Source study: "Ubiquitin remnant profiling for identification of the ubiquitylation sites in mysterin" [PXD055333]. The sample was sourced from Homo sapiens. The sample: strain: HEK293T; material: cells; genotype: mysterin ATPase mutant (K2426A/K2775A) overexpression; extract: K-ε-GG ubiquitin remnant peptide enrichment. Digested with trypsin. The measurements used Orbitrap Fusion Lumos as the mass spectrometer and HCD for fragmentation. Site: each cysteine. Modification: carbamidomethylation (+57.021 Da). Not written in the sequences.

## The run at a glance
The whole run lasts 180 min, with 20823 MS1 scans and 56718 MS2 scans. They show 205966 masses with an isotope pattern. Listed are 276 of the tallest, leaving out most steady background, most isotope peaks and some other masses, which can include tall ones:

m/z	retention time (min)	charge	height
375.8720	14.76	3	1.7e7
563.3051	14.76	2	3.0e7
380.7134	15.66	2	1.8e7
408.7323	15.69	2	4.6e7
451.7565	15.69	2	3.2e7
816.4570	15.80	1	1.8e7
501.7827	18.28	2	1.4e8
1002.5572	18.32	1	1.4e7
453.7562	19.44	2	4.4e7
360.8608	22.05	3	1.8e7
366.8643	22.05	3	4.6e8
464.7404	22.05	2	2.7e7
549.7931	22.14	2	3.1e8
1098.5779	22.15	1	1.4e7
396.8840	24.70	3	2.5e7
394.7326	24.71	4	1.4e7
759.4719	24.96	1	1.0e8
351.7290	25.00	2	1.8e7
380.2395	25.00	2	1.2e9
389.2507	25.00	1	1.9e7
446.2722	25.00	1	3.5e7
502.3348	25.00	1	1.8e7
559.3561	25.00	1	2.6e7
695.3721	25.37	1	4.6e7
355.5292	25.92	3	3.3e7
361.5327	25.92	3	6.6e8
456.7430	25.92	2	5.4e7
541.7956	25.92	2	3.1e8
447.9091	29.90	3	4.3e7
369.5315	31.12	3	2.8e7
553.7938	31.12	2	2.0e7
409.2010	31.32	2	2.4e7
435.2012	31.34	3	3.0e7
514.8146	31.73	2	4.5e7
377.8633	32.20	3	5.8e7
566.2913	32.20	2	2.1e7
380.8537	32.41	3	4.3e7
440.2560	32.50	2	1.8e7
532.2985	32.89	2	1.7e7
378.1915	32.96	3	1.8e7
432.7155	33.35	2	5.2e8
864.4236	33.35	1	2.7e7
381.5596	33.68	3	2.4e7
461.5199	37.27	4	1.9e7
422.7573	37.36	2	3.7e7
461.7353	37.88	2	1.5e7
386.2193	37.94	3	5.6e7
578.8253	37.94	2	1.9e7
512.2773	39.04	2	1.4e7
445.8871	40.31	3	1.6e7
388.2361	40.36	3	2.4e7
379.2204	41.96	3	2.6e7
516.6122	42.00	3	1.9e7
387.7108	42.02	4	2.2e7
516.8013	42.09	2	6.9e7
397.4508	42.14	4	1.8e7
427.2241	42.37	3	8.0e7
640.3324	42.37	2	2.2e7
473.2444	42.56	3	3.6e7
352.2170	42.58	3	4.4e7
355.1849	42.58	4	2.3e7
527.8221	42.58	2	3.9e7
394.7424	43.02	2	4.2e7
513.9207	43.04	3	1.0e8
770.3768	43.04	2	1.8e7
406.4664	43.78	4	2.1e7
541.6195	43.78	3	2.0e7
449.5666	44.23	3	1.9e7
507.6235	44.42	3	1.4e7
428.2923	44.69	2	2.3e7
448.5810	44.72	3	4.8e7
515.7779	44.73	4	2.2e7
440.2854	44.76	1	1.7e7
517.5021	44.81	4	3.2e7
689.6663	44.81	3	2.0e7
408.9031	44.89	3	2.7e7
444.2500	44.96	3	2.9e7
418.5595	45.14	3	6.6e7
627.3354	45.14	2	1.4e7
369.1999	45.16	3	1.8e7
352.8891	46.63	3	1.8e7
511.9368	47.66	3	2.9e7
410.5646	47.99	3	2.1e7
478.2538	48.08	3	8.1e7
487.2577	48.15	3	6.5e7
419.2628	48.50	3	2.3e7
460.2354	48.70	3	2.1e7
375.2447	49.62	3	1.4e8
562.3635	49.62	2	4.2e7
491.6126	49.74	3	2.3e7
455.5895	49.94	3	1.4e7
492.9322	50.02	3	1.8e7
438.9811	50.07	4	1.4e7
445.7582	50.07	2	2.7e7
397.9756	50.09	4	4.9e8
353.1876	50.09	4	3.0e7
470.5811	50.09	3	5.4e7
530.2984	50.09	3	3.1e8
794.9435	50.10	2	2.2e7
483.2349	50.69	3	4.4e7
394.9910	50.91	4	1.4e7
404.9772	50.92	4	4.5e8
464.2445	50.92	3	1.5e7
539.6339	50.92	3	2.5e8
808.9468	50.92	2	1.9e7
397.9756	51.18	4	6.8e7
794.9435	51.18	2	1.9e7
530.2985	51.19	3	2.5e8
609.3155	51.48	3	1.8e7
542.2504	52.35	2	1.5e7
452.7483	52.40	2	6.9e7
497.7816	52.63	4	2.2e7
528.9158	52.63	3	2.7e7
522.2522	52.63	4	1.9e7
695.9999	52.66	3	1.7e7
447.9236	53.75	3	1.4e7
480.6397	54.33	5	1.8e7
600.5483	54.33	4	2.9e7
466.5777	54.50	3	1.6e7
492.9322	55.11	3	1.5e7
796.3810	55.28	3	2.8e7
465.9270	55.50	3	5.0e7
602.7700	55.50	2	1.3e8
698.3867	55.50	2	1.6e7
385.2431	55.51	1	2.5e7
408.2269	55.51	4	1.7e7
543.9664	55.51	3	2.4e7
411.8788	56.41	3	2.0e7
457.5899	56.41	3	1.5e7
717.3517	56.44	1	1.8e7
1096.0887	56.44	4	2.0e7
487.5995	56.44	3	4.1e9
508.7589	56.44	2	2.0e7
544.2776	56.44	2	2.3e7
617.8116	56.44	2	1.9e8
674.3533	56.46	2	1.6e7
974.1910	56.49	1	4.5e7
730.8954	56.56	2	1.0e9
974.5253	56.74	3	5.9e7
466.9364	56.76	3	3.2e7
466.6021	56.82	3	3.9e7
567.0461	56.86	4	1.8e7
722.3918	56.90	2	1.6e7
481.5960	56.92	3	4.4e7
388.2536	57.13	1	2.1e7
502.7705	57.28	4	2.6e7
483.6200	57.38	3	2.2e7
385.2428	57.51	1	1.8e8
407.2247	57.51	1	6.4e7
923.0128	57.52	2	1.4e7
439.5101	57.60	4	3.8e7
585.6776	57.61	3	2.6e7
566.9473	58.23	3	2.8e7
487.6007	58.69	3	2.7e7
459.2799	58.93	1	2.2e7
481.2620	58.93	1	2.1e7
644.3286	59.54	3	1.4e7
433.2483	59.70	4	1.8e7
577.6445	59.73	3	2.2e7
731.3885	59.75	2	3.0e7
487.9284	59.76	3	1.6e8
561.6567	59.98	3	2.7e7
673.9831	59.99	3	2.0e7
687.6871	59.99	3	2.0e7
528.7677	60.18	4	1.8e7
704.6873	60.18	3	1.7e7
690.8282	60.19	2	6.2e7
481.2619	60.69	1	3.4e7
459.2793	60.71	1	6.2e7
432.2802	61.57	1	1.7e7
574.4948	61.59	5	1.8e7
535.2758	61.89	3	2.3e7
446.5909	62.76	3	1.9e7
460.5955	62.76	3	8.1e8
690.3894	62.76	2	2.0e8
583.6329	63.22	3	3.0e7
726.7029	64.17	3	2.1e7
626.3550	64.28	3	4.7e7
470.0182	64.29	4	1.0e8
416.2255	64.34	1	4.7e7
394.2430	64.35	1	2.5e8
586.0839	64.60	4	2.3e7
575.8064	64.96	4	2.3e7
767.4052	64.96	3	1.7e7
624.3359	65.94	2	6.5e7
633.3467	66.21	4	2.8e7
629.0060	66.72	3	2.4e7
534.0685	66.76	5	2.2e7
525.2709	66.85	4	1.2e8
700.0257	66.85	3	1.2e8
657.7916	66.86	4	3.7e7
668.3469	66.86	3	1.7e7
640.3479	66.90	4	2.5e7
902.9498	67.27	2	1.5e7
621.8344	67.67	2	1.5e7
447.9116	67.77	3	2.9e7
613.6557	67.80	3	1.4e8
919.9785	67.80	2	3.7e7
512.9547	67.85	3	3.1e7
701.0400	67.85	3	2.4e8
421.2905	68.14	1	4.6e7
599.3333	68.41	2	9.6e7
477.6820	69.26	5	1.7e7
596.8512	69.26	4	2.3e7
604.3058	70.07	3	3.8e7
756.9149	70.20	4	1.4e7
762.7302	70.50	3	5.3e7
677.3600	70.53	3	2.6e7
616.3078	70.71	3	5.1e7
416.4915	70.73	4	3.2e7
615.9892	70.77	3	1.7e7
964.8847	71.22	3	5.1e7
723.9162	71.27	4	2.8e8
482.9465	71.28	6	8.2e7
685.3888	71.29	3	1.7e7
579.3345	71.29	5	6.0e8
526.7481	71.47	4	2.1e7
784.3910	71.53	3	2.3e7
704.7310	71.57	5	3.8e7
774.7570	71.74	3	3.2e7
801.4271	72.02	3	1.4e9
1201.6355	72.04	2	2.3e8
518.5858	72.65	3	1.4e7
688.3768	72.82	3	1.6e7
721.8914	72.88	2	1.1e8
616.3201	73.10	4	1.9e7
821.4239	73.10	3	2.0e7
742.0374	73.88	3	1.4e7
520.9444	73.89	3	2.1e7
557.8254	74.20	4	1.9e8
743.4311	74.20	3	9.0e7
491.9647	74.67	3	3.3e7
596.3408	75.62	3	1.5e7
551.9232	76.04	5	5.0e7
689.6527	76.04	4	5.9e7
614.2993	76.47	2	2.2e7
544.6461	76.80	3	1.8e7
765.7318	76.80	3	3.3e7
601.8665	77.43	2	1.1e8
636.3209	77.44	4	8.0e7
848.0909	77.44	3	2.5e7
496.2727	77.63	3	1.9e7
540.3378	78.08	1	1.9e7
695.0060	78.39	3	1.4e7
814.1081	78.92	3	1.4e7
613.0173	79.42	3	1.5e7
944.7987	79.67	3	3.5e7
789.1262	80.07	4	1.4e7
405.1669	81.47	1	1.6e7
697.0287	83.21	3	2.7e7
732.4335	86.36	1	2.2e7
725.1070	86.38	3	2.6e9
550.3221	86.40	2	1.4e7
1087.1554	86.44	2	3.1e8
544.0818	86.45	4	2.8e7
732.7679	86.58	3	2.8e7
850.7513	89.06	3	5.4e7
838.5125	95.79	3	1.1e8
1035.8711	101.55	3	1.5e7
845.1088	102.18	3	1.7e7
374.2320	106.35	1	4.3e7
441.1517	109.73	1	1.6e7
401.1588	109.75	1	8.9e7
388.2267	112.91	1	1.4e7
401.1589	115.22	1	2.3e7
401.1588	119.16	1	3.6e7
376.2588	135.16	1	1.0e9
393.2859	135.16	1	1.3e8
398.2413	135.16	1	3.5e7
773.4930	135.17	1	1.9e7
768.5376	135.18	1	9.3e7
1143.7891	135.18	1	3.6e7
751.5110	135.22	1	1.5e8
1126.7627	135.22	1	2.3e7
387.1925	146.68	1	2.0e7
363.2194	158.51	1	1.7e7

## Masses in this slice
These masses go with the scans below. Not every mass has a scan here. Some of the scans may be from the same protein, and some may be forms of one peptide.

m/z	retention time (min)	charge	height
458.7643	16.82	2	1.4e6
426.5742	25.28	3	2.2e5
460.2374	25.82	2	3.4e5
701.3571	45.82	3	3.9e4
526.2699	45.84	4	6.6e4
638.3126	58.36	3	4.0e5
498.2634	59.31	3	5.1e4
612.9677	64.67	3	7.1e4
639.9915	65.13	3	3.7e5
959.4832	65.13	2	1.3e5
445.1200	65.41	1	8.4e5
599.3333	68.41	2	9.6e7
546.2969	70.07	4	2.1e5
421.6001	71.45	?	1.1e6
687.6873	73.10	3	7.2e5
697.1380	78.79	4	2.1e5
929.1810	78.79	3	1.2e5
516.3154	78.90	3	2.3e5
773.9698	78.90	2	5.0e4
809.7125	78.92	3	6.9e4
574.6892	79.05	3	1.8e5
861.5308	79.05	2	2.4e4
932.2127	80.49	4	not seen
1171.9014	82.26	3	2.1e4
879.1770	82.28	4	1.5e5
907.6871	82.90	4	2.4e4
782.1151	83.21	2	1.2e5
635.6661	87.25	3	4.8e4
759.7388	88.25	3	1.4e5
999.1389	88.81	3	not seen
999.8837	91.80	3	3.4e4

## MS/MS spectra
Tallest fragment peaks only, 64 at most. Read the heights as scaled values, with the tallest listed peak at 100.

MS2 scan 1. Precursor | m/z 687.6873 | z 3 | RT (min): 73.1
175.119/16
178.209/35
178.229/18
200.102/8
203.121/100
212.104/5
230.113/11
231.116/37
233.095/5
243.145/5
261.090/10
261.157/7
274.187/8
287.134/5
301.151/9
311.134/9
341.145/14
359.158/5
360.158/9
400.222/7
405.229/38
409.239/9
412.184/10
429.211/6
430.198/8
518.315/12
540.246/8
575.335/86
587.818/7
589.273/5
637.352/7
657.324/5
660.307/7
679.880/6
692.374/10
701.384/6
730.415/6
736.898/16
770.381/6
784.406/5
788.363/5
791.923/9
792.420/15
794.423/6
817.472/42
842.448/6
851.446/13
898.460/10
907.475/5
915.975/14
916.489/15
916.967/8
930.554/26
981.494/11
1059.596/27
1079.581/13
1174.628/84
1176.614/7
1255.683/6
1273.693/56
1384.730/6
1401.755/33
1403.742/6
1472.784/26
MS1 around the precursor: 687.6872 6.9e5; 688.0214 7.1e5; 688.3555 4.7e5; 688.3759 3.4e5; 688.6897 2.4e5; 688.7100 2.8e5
Suggested sequence: VMETQAQVDELK[+114.0429]GIMVR (99%)
Source protein: Vesicle-associated membrane protein 7 (VAMP7, P51809)
Labelled peaks:
175.119/16 (y(1))
178.209/35 (none)
178.229/18 (none)
200.102/8 (QA internal)
203.121/100 (y(3)^2)
212.104/5 (TQ-18 internal)
230.113/11 (TQ internal)
231.116/37 (b(2))
233.095/5 (ME-28 internal)
243.145/5 (none)
261.090/10 (ME internal)
261.157/7 (none)
274.187/8 (y(2))
287.134/5 (none)
301.151/9 (TQA internal)
311.134/9 (none)
341.145/14 (ETQ-18 internal)
359.158/5 (ETQ internal)
360.158/9 (b(3))
400.222/7 (none)
405.229/38 (y(3))
409.239/9 (y(6)^2)
412.184/10 (none)
429.211/6 (TQAQ internal)
430.198/8 (none)
518.315/12 (y(4))
540.246/8 (none)
575.335/86 (y(5))
587.818/7 (y(9)^2)
589.273/5 (b(5))
637.352/7 (y(10)^2)
657.324/5 (none)
660.307/7 (b(6))
679.880/6 (none)
692.374/10 (y(11)-18^2)
701.384/6 (y(11)^2)
730.415/6 (none)
736.898/16 (y(12)^2)
770.381/6 (none)
784.406/5 (none)
788.363/5 (b(7))
791.923/9 (y(13)-18^2)
792.420/15 (y(13)-17^2)
794.423/6 (none)
817.472/42 (y(6))
842.448/6 (y(14)-18^2)
851.446/13 (y(14)^2)
898.460/10 (none)
907.475/5 (none)
915.975/14 (y(15)^2)
916.489/15 (none)
916.967/8 (none)
930.554/26 (y(7))
981.494/11 (y(16)^2)
1059.596/27 (y(8))
1079.581/13 (none)
1174.628/84 (y(9))
1176.614/7 (none)
1255.683/6 (y(10)-18)
1273.693/56 (y(10))
1384.730/6 (y(11)-17)
1401.755/33 (y(11))
1403.742/6 (none)
1472.784/26 (y(12))

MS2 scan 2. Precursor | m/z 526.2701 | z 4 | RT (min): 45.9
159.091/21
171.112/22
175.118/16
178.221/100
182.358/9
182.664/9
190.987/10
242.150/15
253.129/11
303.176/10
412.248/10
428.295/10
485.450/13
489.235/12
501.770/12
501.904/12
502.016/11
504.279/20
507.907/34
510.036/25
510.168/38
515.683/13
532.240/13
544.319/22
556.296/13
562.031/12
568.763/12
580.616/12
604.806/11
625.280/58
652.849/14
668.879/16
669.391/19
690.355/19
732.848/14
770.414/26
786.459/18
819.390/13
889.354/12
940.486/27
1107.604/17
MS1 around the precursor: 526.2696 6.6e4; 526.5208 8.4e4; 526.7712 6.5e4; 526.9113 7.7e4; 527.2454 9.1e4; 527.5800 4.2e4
Suggested sequence: VAAQCSHAAVSAYK[+114.0429]QIQR (90%)
Source protein: Peptidyl-tRNA hydrolase 2, mitochondrial (PTRH2, Q9Y3E5)
Labelled peaks:
159.091/21 (none)
171.112/22 (b(2))
175.118/16 (y(1))
178.221/100 (none)
182.358/9 (none)
182.664/9 (none)
190.987/10 (none)
242.150/15 (b(3))
253.129/11 (none)
303.176/10 (y(2))
412.248/10 (none)
428.295/10 (none)
485.450/13 (none)
489.235/12 (b(10)-18^2)
501.770/12 (none)
501.904/12 (none)
502.016/11 (none)
504.279/20 (none)
507.907/34 (none)
510.036/25 (none)
510.168/38 (none)
515.683/13 (none)
532.240/13 (none)
544.319/22 (y(4))
556.296/13 (none)
562.031/12 (none)
568.763/12 (b(12)-17^2)
580.616/12 (none)
604.806/11 (none)
625.280/58 (none)
652.849/14 (none)
668.879/16 (none)
669.391/19 (none)
690.355/19 (none)
732.848/14 (none)
770.414/26 (none)
786.459/18 (y(5))
819.390/13 (none)
889.354/12 (none)
940.486/27 (none)
1107.604/17 (y(8))

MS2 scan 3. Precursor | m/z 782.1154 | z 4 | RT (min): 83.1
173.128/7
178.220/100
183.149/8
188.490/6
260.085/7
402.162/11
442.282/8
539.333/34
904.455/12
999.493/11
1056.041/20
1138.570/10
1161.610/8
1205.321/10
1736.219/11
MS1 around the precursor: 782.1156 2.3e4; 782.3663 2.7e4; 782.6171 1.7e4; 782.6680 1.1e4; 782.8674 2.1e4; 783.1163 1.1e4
Suggested sequence: SGDAAIVDMVPGK[+114.0429]PM[+15.9949]CVESFSDYPPLGR (30%); or SGDAAIVDM[+15.9949]VPGK[+114.0429]PMCVESFSDYPPLGR (30%)
Source protein: Elongation factor 1-alpha 1 (EEF1A1, P68104) (or a close relative), if the peptide is right
Labelled peaks, taking the likeliest candidate:
173.128/7 (none)
178.220/100 (none)
183.149/8 (none)
188.490/6 (none)
260.085/7 (b(3))
402.162/11 (b(5))
442.282/8 (y(4))
539.333/34 (y(5))
904.455/12 (y(8))
999.493/11 (none)
1056.041/20 (none)
1138.570/10 (y(10))
1161.610/8 (none)
1205.321/10 (none)
1736.219/11 (none)

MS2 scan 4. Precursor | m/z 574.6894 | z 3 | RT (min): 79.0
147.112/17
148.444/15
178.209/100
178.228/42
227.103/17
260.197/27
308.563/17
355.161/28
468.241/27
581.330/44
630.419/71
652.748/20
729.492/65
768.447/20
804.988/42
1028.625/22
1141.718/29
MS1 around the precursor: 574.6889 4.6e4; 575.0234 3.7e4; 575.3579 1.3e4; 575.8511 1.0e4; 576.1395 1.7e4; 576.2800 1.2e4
Suggested sequence: IPEQILGK[+114.0429]VSIAVIK (99%)
Source protein: Dual specificity mitogen-activated protein kinase kinase 1 (MAP2K1, Q02750)
Labelled peaks:
147.112/17 (y(1))
148.444/15 (none)
178.209/100 (none)
178.228/42 (none)
227.103/17 (PE internal)
260.197/27 (y(2))
308.563/17 (none)
355.161/28 (PEQ internal)
468.241/27 (b(4))
581.330/44 (b(5))
630.419/71 (y(6))
652.748/20 (none)
729.492/65 (y(7))
768.447/20 (none)
804.988/42 (y(14)^2)
1028.625/22 (none)
1141.718/29 (y(10))

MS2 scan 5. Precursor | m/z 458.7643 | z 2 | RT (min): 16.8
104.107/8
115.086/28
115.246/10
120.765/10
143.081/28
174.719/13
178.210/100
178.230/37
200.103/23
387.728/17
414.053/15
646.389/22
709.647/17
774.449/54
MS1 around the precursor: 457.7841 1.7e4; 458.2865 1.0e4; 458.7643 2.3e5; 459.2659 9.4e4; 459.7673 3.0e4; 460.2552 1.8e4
Suggested sequence: AAGAGK[+114.0429]VTK (65%); or AAGAGKVTK[+114.0429] (25%)
Source protein: Elongation factor 1-alpha 1 (EEF1A1, P68104) (or a close relative)
Labelled peaks, taking the likeliest candidate:
104.107/8 (none)
115.086/28 (a(2))
115.246/10 (none)
120.765/10 (none)
143.081/28 (b(2))
174.719/13 (none)
178.210/100 (none)
178.230/37 (none)
200.103/23 (b(3))
387.728/17 (y(7)^2)
414.053/15 (none)
646.389/22 (y(5))
709.647/17 (none)
774.449/54 (y(7))

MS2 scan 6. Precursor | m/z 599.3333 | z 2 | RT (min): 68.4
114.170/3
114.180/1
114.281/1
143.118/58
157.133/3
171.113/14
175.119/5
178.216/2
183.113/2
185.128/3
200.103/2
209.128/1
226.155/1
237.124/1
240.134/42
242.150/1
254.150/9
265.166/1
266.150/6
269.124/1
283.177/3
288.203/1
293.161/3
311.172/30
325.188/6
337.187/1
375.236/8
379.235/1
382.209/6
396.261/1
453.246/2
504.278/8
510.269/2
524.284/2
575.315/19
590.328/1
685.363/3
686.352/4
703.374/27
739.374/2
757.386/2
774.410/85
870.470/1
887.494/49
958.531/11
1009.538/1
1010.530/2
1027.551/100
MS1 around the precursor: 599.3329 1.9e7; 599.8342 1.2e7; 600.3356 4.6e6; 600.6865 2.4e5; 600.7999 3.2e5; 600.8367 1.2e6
Suggested sequence: unknown

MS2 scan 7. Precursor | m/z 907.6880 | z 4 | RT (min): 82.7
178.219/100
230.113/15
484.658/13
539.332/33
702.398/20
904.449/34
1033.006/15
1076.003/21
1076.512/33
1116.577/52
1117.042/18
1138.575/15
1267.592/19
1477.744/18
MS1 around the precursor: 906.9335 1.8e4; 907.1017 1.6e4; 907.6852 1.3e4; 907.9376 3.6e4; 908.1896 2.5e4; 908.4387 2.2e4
Suggested sequence: FLK[+114.0429]SGDAAIVDM[+15.9949]VPGK[+114.0429]PMCVESFSDYPPLGR (25%)
Source protein: Elongation factor 1-alpha 1 (EEF1A1, P68104) (or a close relative), if the peptide is right
Labelled peaks:
178.219/100 (none)
230.113/15 (none)
484.658/13 (none)
539.332/33 (y(5))
702.398/20 (y(6))
904.449/34 (b(8))
1033.006/15 (none)
1076.003/21 (y(18)^2)
1076.512/33 (y(18)^2 M+1)
1116.577/52 (none)
1117.042/18 (y(19)-17^2)
1138.575/15 (y(10))
1267.592/19 (y(11))
1477.744/18 (b(13))

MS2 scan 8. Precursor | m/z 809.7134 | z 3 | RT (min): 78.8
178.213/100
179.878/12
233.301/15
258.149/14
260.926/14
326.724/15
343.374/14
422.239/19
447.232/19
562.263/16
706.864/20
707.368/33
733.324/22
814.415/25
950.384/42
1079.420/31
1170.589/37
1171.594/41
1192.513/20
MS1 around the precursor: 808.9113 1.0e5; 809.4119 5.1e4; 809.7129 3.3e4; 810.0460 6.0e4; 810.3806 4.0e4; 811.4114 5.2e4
Suggested sequence: ISTFK[+114.0429]NWPFLEGCACTPER (60%)
Source protein: Baculoviral IAP repeat-containing protein 5 (BIRC5, O15392), if the peptide is right
Labelled peaks:
178.213/100 (none)
179.878/12 (none)
233.301/15 (none)
258.149/14 (none)
260.926/14 (none)
326.724/15 (none)
343.374/14 (none)
422.239/19 (none)
447.232/19 (none)
562.263/16 (none)
706.864/20 (none)
707.368/33 (none)
733.324/22 (y(6))
814.415/25 (none)
950.384/42 (y(8))
1079.420/31 (y(9))
1170.589/37 (none)
1171.594/41 (none)
1192.513/20 (y(10))

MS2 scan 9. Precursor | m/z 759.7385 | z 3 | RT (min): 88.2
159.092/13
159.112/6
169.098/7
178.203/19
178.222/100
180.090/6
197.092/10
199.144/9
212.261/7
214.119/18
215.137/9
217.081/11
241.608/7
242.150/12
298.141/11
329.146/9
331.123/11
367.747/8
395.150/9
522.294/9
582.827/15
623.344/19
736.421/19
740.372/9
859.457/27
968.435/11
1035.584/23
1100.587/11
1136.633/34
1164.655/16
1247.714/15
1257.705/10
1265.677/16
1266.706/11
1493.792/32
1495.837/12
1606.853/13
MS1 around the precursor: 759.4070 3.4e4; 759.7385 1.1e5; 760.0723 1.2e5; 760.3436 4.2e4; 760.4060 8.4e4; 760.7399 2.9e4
Suggested sequence: VNDTIQIDLETGK[+114.0429]ITDFIK (99%)
Source protein: Small ribosomal subunit protein eS4, X isoform (RPS4X, P62701)
Labelled peaks:
159.092/13 (none)
159.112/6 (none)
169.098/7 (none)
178.203/19 (none)
178.222/100 (none)
180.090/6 (none)
197.092/10 (b(2)-17)
199.144/9 (none)
212.261/7 (none)
214.119/18 (b(2))
215.137/9 (none)
217.081/11 (none)
241.608/7 (none)
242.150/12 (none)
298.141/11 (none)
329.146/9 (b(3))
331.123/11 (NDT internal)
367.747/8 (none)
395.150/9 (none)
522.294/9 (y(4))
582.827/15 (none)
623.344/19 (y(5))
736.421/19 (y(6))
740.372/9 (none)
859.457/27 (y(14)-17^2)
968.435/11 (none)
1035.584/23 (y(8))
1100.587/11 (none)
1136.633/34 (y(9))
1164.655/16 (none)
1247.714/15 (none)
1257.705/10 (none)
1265.677/16 (y(10))
1266.706/11 (none)
1493.792/32 (y(12))
1495.837/12 (none)
1606.853/13 (y(13))

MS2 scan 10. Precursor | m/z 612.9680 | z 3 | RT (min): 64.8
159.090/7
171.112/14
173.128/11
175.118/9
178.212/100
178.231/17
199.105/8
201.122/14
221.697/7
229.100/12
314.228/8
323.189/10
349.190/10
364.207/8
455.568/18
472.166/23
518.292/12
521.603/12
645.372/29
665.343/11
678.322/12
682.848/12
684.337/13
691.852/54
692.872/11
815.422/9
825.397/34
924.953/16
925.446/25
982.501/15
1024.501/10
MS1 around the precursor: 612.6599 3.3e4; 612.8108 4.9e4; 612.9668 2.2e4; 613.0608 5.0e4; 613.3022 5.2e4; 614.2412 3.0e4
Suggested sequence: no reliable match

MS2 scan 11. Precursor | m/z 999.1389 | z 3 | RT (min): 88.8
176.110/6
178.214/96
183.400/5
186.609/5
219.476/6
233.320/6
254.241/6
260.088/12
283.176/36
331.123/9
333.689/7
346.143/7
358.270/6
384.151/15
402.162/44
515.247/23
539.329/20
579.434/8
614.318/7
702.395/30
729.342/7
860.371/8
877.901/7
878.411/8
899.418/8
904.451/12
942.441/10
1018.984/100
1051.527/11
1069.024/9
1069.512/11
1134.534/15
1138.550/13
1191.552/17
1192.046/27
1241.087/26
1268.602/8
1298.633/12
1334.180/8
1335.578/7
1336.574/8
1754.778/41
Suggested sequence: SGDAAIVDMVPGKPMCVESFSDYPPLGR (99%)
Source protein: Elongation factor 1-alpha 1 (EEF1A1, P68104) (or a close relative)
Labelled peaks:
176.110/6 (none)
178.214/96 (none)
183.400/5 (none)
186.609/5 (none)
219.476/6 (none)
233.320/6 (none)
254.241/6 (none)
260.088/12 (b(3))
283.176/36 (PGK internal)
331.123/9 (b(4))
333.689/7 (none)
346.143/7 (VDM internal)
358.270/6 (none)
384.151/15 (b(5)-18)
402.162/44 (b(5))
515.247/23 (b(6))
539.329/20 (y(5))
579.434/8 (none)
614.318/7 (b(7))
702.395/30 (y(6))
729.342/7 (b(8))
860.371/8 (b(9))
877.901/7 (y(15)^2)
878.411/8 (none)
899.418/8 (none)
904.451/12 (y(8))
942.441/10 (none)
1018.984/100 (y(18)^2)
1051.527/11 (y(9))
1069.024/9 (none)
1069.512/11 (none)
1134.534/15 (none)
1138.550/13 (y(10))
1191.552/17 (y(21)^2)
1192.046/27 (y(21)^2 M+1)
1241.087/26 (y(22)^2)
1268.602/8 (none)
1298.633/12 (none)
1334.180/8 (none)
1335.578/7 (none)
1336.574/8 (none)
1754.778/41 (y(15))

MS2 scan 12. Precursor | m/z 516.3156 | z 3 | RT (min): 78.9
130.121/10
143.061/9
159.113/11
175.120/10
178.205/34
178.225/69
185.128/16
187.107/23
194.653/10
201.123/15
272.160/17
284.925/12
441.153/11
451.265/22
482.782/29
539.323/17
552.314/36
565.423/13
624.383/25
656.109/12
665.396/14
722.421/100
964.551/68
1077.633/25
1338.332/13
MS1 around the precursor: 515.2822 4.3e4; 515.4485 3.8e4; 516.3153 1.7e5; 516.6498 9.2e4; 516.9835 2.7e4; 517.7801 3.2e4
Suggested sequence: VSIAVIK[+114.0429]GLTYLR (99%)
Source protein: Dual specificity mitogen-activated protein kinase kinase 1 (MAP2K1, Q02750)
Labelled peaks:
130.121/10 (none)
143.061/9 (none)
159.113/11 (a(2))
175.120/10 (y(1))
178.205/34 (none)
178.225/69 (none)
185.128/16 (IA internal)
187.107/23 (b(2))
194.653/10 (none)
201.123/15 (SI internal)
272.160/17 (SIA internal)
284.925/12 (none)
441.153/11 (none)
451.265/22 (y(3))
482.782/29 (y(7)^2)
539.323/17 (y(8)^2)
552.314/36 (y(4))
565.423/13 (none)
624.383/25 (y(10)^2)
656.109/12 (none)
665.396/14 (y(5))
722.421/100 (y(6))
964.551/68 (y(7))
1077.633/25 (y(8))
1338.332/13 (none)

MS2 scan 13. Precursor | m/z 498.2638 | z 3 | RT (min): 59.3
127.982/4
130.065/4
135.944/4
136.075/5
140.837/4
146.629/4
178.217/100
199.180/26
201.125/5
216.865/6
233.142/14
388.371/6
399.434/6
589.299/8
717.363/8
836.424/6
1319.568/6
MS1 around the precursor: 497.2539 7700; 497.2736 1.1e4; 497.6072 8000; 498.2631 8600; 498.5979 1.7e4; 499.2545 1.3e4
Suggested sequence: no peptide assigned

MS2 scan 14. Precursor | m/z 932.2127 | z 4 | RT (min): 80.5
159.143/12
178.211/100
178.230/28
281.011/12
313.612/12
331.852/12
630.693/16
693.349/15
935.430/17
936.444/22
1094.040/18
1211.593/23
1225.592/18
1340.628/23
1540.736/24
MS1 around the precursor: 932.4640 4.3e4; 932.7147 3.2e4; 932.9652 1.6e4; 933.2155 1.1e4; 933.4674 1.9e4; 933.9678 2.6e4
Suggested sequence: TSNQLHCTLGVEISPK[+114.0429]LLAGEEDALNQTSEQTK (60%)
Source protein: Regulatory solute carrier protein family 1 member 1 (RSC1A1, Q92681), if the peptide is right
Labelled peaks:
159.143/12 (none)
178.211/100 (none)
178.230/28 (none)
281.011/12 (none)
313.612/12 (none)
331.852/12 (none)
630.693/16 (none)
693.349/15 (y(6))
935.430/17 (y(8))
936.444/22 (none)
1094.040/18 (none)
1211.593/23 (b(11))
1225.592/18 (none)
1340.628/23 (b(12))
1540.736/24 (b(14))

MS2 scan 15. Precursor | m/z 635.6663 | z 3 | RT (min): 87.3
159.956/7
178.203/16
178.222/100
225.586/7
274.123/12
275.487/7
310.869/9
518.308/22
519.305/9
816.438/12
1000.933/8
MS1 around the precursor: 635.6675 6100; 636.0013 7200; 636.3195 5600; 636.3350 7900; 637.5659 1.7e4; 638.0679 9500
Suggested sequence: LCPWFK[+114.0429]NDVIPFVR (60%)
Source protein: Kinetochore-associated protein 1 (KNTC1, P50748), if the peptide is right
Labelled peaks:
159.956/7 (none)
178.203/16 (none)
178.222/100 (none)
225.586/7 (none)
274.123/12 (b(2))
275.487/7 (none)
310.869/9 (none)
518.308/22 (y(4))
519.305/9 (none)
816.438/12 (y(12)^2)
1000.933/8 (none)

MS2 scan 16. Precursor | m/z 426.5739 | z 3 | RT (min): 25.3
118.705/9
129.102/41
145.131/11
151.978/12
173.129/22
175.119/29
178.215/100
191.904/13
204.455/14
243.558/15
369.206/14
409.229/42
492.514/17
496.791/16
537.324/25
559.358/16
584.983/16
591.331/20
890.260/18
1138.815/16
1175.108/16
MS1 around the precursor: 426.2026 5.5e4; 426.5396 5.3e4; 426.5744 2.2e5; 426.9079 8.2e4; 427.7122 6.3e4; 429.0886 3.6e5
Suggested sequence: KK[+114.0429]SPGEKPHR (65%); or KKSPGEK[+114.0429]PHR (10%); or K[+114.0429]KSPGEKPHR (5%)
Source protein: Zinc finger protein 449 (ZNF449, Q6P9G9)
Labelled peaks, taking the likeliest candidate:
118.705/9 (none)
129.102/41 (none)
145.131/11 (none)
151.978/12 (none)
173.129/22 (none)
175.119/29 (y(1))
178.215/100 (none)
191.904/13 (none)
204.455/14 (none)
243.558/15 (none)
369.206/14 (none)
409.229/42 (y(3))
492.514/17 (none)
496.791/16 (none)
537.324/25 (y(4))
559.358/16 (none)
584.983/16 (none)
591.331/20 (none)
890.260/18 (none)
1138.815/16 (none)
1175.108/16 (none)

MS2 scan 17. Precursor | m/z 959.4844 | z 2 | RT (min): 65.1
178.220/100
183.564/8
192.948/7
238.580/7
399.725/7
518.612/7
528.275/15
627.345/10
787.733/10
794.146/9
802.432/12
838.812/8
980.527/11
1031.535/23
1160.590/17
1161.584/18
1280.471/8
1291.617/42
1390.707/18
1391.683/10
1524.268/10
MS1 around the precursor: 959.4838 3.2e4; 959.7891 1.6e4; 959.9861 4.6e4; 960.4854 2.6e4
Suggested sequence: GLDK[+114.0429]VMETQAQVDELK (90%)
Source protein: Vesicle-associated membrane protein 7 (VAMP7, P51809)
Labelled peaks:
178.220/100 (none)
183.564/8 (none)
192.948/7 (none)
238.580/7 (none)
399.725/7 (none)
518.612/7 (none)
528.275/15 (b(4))
627.345/10 (b(5))
787.733/10 (none)
794.146/9 (none)
802.432/12 (y(7))
838.812/8 (none)
980.527/11 (none)
1031.535/23 (y(9))
1160.590/17 (y(10))
1161.584/18 (y(10) M+1)
1280.471/8 (none)
1291.617/42 (y(11))
1390.707/18 (y(12))
1391.683/10 (none)
1524.268/10 (none)

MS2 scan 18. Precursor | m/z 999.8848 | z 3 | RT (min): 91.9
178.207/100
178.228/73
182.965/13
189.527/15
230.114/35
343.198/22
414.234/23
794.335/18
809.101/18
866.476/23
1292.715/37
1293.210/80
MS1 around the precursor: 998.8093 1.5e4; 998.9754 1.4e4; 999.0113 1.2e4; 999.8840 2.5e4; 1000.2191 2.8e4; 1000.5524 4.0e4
Suggested sequence: TQIAPGSQTVLGIGPGPADLIDK[+114.0429]VTGHLK (55%)
Source protein: Peptidyl-tRNA hydrolase 2, mitochondrial (PTRH2, Q9Y3E5), if the peptide is right
Labelled peaks:
178.207/100 (none)
178.228/73 (none)
182.965/13 (none)
189.527/15 (none)
230.114/35 (b(2))
343.198/22 (b(3))
414.234/23 (b(4))
794.335/18 (none)
809.101/18 (none)
866.476/23 (y(16)^2)
1292.715/37 (y(25)^2)
1293.210/80 (y(25)^2 M+1)

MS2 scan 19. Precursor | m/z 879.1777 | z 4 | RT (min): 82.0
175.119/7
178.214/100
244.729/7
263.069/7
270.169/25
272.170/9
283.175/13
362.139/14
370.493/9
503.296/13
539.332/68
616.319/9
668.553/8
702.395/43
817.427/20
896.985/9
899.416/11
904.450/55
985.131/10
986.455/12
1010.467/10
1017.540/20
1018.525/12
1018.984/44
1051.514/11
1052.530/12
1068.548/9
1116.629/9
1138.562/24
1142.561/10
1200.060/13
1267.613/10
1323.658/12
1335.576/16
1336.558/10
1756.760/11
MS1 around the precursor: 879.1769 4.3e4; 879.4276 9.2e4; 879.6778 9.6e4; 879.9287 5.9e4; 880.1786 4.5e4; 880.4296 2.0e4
Against scan 11, this peptide measures about 518.29 Da heavier. The peaks in common include scan 11's y(5), y(6), y(9), y(10) and y(18)^2.
Suggested sequence: FLK[+114.0429]SGDAAIVDM[+15.9949]VPGKPMCVESFSDYPPLGR (90%)
Source protein: Elongation factor 1-alpha 1 (EEF1A1, P68104) (or a close relative)
Labelled peaks:
175.119/7 (y(1))
178.214/100 (none)
244.729/7 (none)
263.069/7 (DM[+15.9949] internal)
270.169/25 (y(5)^2)
272.170/9 (none)
283.175/13 (PGK internal)
362.139/14 (VDM[+15.9949] internal)
370.493/9 (none)
503.296/13 (b(3))
539.332/68 (y(5))
616.319/9 (b(11)^2)
668.553/8 (none)
702.395/43 (y(6))
817.427/20 (y(7))
896.985/9 (none)
899.416/11 (none)
904.450/55 (b(8))
985.131/10 (none)
986.455/12 (none)
1010.467/10 (y(18)-17^2)
1017.540/20 (b(9))
1018.525/12 (none)
1018.984/44 (y(18)^2)
1051.514/11 (y(9))
1052.530/12 (none)
1068.548/9 (none)
1116.629/9 (none)
1138.562/24 (y(10))
1142.561/10 (none)
1200.060/13 (none)
1267.613/10 (y(11))
1323.658/12 (none)
1335.576/16 (none)
1336.558/10 (none)
1756.760/11 (none)

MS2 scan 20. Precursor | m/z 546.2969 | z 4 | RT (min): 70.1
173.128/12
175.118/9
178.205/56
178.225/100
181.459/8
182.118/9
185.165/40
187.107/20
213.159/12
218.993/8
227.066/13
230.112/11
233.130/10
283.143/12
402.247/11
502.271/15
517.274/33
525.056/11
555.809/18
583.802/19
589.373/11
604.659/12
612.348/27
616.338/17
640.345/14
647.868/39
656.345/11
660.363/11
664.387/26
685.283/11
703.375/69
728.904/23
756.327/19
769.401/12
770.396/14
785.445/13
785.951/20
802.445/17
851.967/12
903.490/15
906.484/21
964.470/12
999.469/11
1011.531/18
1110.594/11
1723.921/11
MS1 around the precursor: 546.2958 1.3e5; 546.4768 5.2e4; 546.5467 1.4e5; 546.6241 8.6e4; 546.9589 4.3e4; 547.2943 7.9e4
Suggested sequence: K[+114.0429]GHQLLDPYLTVSVDQVR (99%)
Source protein: Protein kinase C eta type (PRKCH, P24723)
Labelled peaks:
173.128/12 (none)
175.118/9 (y(1))
178.205/56 (none)
178.225/100 (none)
181.459/8 (none)
182.118/9 (none)
185.165/40 (none)
187.107/20 (none)
213.159/12 (none)
218.993/8 (none)
227.066/13 (none)
230.112/11 (none)
233.130/10 (none)
283.143/12 (b(4)^2)
402.247/11 (y(3))
502.271/15 (b(8)^2)
517.274/33 (y(4))
525.056/11 (none)
555.809/18 (none)
583.802/19 (b(9)^2)
589.373/11 (none)
604.659/12 (none)
612.348/27 (none)
616.338/17 (y(5))
640.345/14 (b(10)^2)
647.868/39 (none)
656.345/11 (none)
660.363/11 (b(5)-18)
664.387/26 (none)
685.283/11 (none)
703.375/69 (y(6))
728.904/23 (none)
756.327/19 (none)
769.401/12 (none)
770.396/14 (none)
785.445/13 (none)
785.951/20 (none)
802.445/17 (y(7))
851.967/12 (none)
903.490/15 (y(8))
906.484/21 (b(7))
964.470/12 (none)
999.469/11 (none)
1011.531/18 (none)
1110.594/11 (none)
1723.921/11 (none)

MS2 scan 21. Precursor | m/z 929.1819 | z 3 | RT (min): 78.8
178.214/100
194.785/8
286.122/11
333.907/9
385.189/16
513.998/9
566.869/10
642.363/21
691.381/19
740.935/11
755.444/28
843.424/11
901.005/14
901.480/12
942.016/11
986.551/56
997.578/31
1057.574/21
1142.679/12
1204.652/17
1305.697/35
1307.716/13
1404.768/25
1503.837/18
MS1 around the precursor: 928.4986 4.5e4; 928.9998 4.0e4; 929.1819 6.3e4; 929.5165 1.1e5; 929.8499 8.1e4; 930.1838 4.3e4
Suggested sequence: RVETGVLK[+114.0429]PGMVVTFAPVNVTTEVK (90%)
Source protein: Elongation factor 1-alpha 1 (EEF1A1, P68104) (or a close relative)
Labelled peaks:
178.214/100 (none)
194.785/8 (none)
286.122/11 (PGM internal)
333.907/9 (none)
385.189/16 (PGMV internal)
513.998/9 (none)
566.869/10 (none)
642.363/21 (b(6))
691.381/19 (b(12)^2)
740.935/11 (none)
755.444/28 (b(7))
843.424/11 (none)
901.005/14 (none)
901.480/12 (none)
942.016/11 (none)
986.551/56 (y(9))
997.578/31 (b(8))
1057.574/21 (y(10))
1142.679/12 (none)
1204.652/17 (y(11))
1305.697/35 (y(12))
1307.716/13 (none)
1404.768/25 (y(13))
1503.837/18 (y(14))

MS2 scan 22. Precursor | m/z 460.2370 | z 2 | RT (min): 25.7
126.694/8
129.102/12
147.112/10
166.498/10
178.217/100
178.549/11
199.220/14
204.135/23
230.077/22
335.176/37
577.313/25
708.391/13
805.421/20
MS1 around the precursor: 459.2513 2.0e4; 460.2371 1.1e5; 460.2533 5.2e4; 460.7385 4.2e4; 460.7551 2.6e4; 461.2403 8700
Suggested sequence: NDLK[+114.0429]MGK (99%)
Source protein: Peptidyl-tRNA hydrolase 2, mitochondrial (PTRH2, Q9Y3E5)
Labelled peaks:
126.694/8 (none)
129.102/12 (y(1)-18)
147.112/10 (y(1))
166.498/10 (none)
178.217/100 (none)
178.549/11 (none)
199.220/14 (none)
204.135/23 (y(2))
230.077/22 (b(2))
335.176/37 (y(3))
577.313/25 (y(4))
708.391/13 (none)
805.421/20 (y(6))

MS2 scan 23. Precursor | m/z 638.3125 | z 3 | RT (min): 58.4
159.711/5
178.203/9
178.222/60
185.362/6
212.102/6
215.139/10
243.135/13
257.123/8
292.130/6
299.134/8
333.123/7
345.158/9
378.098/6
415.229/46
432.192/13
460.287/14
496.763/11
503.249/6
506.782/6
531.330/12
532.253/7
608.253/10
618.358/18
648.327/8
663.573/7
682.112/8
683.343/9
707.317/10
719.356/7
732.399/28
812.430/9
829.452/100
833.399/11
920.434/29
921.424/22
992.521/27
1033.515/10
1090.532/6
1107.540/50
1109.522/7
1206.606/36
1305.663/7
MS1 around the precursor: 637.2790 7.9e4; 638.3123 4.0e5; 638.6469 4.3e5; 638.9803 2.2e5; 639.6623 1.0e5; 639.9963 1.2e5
Suggested sequence: AGFSGGMVVDYPNSAK[+114.0429]AK (98%)
Source protein: 18S rRNA (guanine-N(7))-methyltransferase (BUD23, O43709)
Labelled peaks:
159.711/5 (none)
178.203/9 (none)
178.222/60 (none)
185.362/6 (none)
212.102/6 (PN internal)
215.139/10 (none)
243.135/13 (none)
257.123/8 (none)
292.130/6 (GFS internal)
299.134/8 (PNS internal)
333.123/7 (SGGM internal)
345.158/9 (b(4)-18)
378.098/6 (none)
415.229/46 (y(7)^2)
432.192/13 (none)
460.287/14 (y(3))
496.763/11 (y(8)^2)
503.249/6 (none)
506.782/6 (none)
531.330/12 (y(4))
532.253/7 (none)
608.253/10 (b(7))
618.358/18 (y(5))
648.327/8 (none)
663.573/7 (none)
682.112/8 (none)
683.343/9 (PNSAK[+114.0429]A internal)
707.317/10 (b(8))
719.356/7 (none)
732.399/28 (y(6))
812.430/9 (y(7)-17)
829.452/100 (y(7))
833.399/11 (none)
920.434/29 (none)
921.424/22 (b(10))
992.521/27 (y(8))
1033.515/10 (none)
1090.532/6 (y(9)-17)
1107.540/50 (y(9))
1109.522/7 (none)
1206.606/36 (y(10))
1305.663/7 (y(11))

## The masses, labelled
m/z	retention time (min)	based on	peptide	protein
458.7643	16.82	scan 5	AAGAGK[+114.0429]VTK (site uncertain)	EEF1A1 (or a close relative)
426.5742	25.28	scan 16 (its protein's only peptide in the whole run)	KK[+114.0429]SPGEKPHR (site uncertain)	ZNF449 (rests on one peptide)
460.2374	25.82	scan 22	NDLK[+114.0429]MGK	PTRH2
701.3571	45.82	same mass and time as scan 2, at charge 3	VAAQCSHAAVSAYK[+114.0429]QIQR	PTRH2
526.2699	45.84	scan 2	VAAQCSHAAVSAYK[+114.0429]QIQR	PTRH2
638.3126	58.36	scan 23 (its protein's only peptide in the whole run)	AGFSGGMVVDYPNSAK[+114.0429]AK	BUD23 (rests on one peptide)
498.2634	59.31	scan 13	no label	-
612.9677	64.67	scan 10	no label	-
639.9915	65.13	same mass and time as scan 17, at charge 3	GLDK[+114.0429]VMETQAQVDELK	VAMP7
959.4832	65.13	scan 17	GLDK[+114.0429]VMETQAQVDELK	VAMP7
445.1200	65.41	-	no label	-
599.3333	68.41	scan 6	no label	-
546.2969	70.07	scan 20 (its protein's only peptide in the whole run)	K[+114.0429]GHQLLDPYLTVSVDQVR	PRKCH (rests on one peptide)
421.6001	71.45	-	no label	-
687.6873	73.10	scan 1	VMETQAQVDELK[+114.0429]GIMVR	VAMP7
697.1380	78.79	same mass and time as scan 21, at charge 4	RVETGVLK[+114.0429]PGMVVTFAPVNVTTEVK	EEF1A1 (or a close relative)
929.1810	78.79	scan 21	RVETGVLK[+114.0429]PGMVVTFAPVNVTTEVK	EEF1A1 (or a close relative)
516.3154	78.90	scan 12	VSIAVIK[+114.0429]GLTYLR	MAP2K1
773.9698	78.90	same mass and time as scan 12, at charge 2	VSIAVIK[+114.0429]GLTYLR	MAP2K1
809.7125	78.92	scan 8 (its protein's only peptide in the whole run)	ISTFK[+114.0429]NWPFLEGCACTPER (uncertain)	BIRC5, if the peptide is right (rests on one peptide)
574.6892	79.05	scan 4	IPEQILGK[+114.0429]VSIAVIK	MAP2K1
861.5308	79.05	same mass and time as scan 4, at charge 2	IPEQILGK[+114.0429]VSIAVIK	MAP2K1
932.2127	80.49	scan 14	TSNQLHCTLGVEISPK[+114.0429]LLAGEEDALNQTSEQTK (uncertain)	RSC1A1, if the peptide is right
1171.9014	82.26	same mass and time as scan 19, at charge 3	FLK[+114.0429]SGDAAIVDM[+15.9949]VPGKPMCVESFSDYPPLGR	EEF1A1 (or a close relative)
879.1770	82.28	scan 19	FLK[+114.0429]SGDAAIVDM[+15.9949]VPGKPMCVESFSDYPPLGR	EEF1A1 (or a close relative)
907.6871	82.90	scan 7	FLK[+114.0429]SGDAAIVDM[+15.9949]VPGK[+114.0429]PMCVESFSDYPPLGR (only a guess)	EEF1A1 (or a close relative), if the peptide is right
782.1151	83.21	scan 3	SGDAAIVDMVPGK[+114.0429]PM[+15.9949]CVESFSDYPPLGR (only a guess)	EEF1A1 (or a close relative), if the peptide is right
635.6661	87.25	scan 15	LCPWFK[+114.0429]NDVIPFVR (uncertain)	KNTC1, if the peptide is right
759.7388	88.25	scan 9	VNDTIQIDLETGK[+114.0429]ITDFIK	RPS4X
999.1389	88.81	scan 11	SGDAAIVDMVPGKPMCVESFSDYPPLGR	EEF1A1 (or a close relative)
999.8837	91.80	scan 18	TQIAPGSQTVLGIGPGPADLIDK[+114.0429]VTGHLK (uncertain)	PTRH2, if the peptide is right

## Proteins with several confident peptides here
- Scans 1 and 17: 2 peptides of Vesicle-associated membrane protein 7 (VAMP7, P51809). These scans cover residues 122-142 of its 220 residues.
- Scans 2 and 22: 2 peptides of Peptidyl-tRNA hydrolase 2, mitochondrial (PTRH2, Q9Y3E5). These scans cover residues 73-79 and 82-99 of its 179 residues. Scan 18 may belong here too.
- Scans 4 and 12: 2 peptides of Dual specificity mitogen-activated protein kinase kinase 1 (MAP2K1, Q02750). These scans cover residues 161-181 of its 393 residues.
- Scans 5, 11, 19 and 21: 4 peptides of Elongation factor 1-alpha 1 (EEF1A1, P68104). These scans cover residues 266-290, 393-423 and 445-453 of its 462 residues. Each could also come from a close relative. Scans 3 and 7 may belong here too.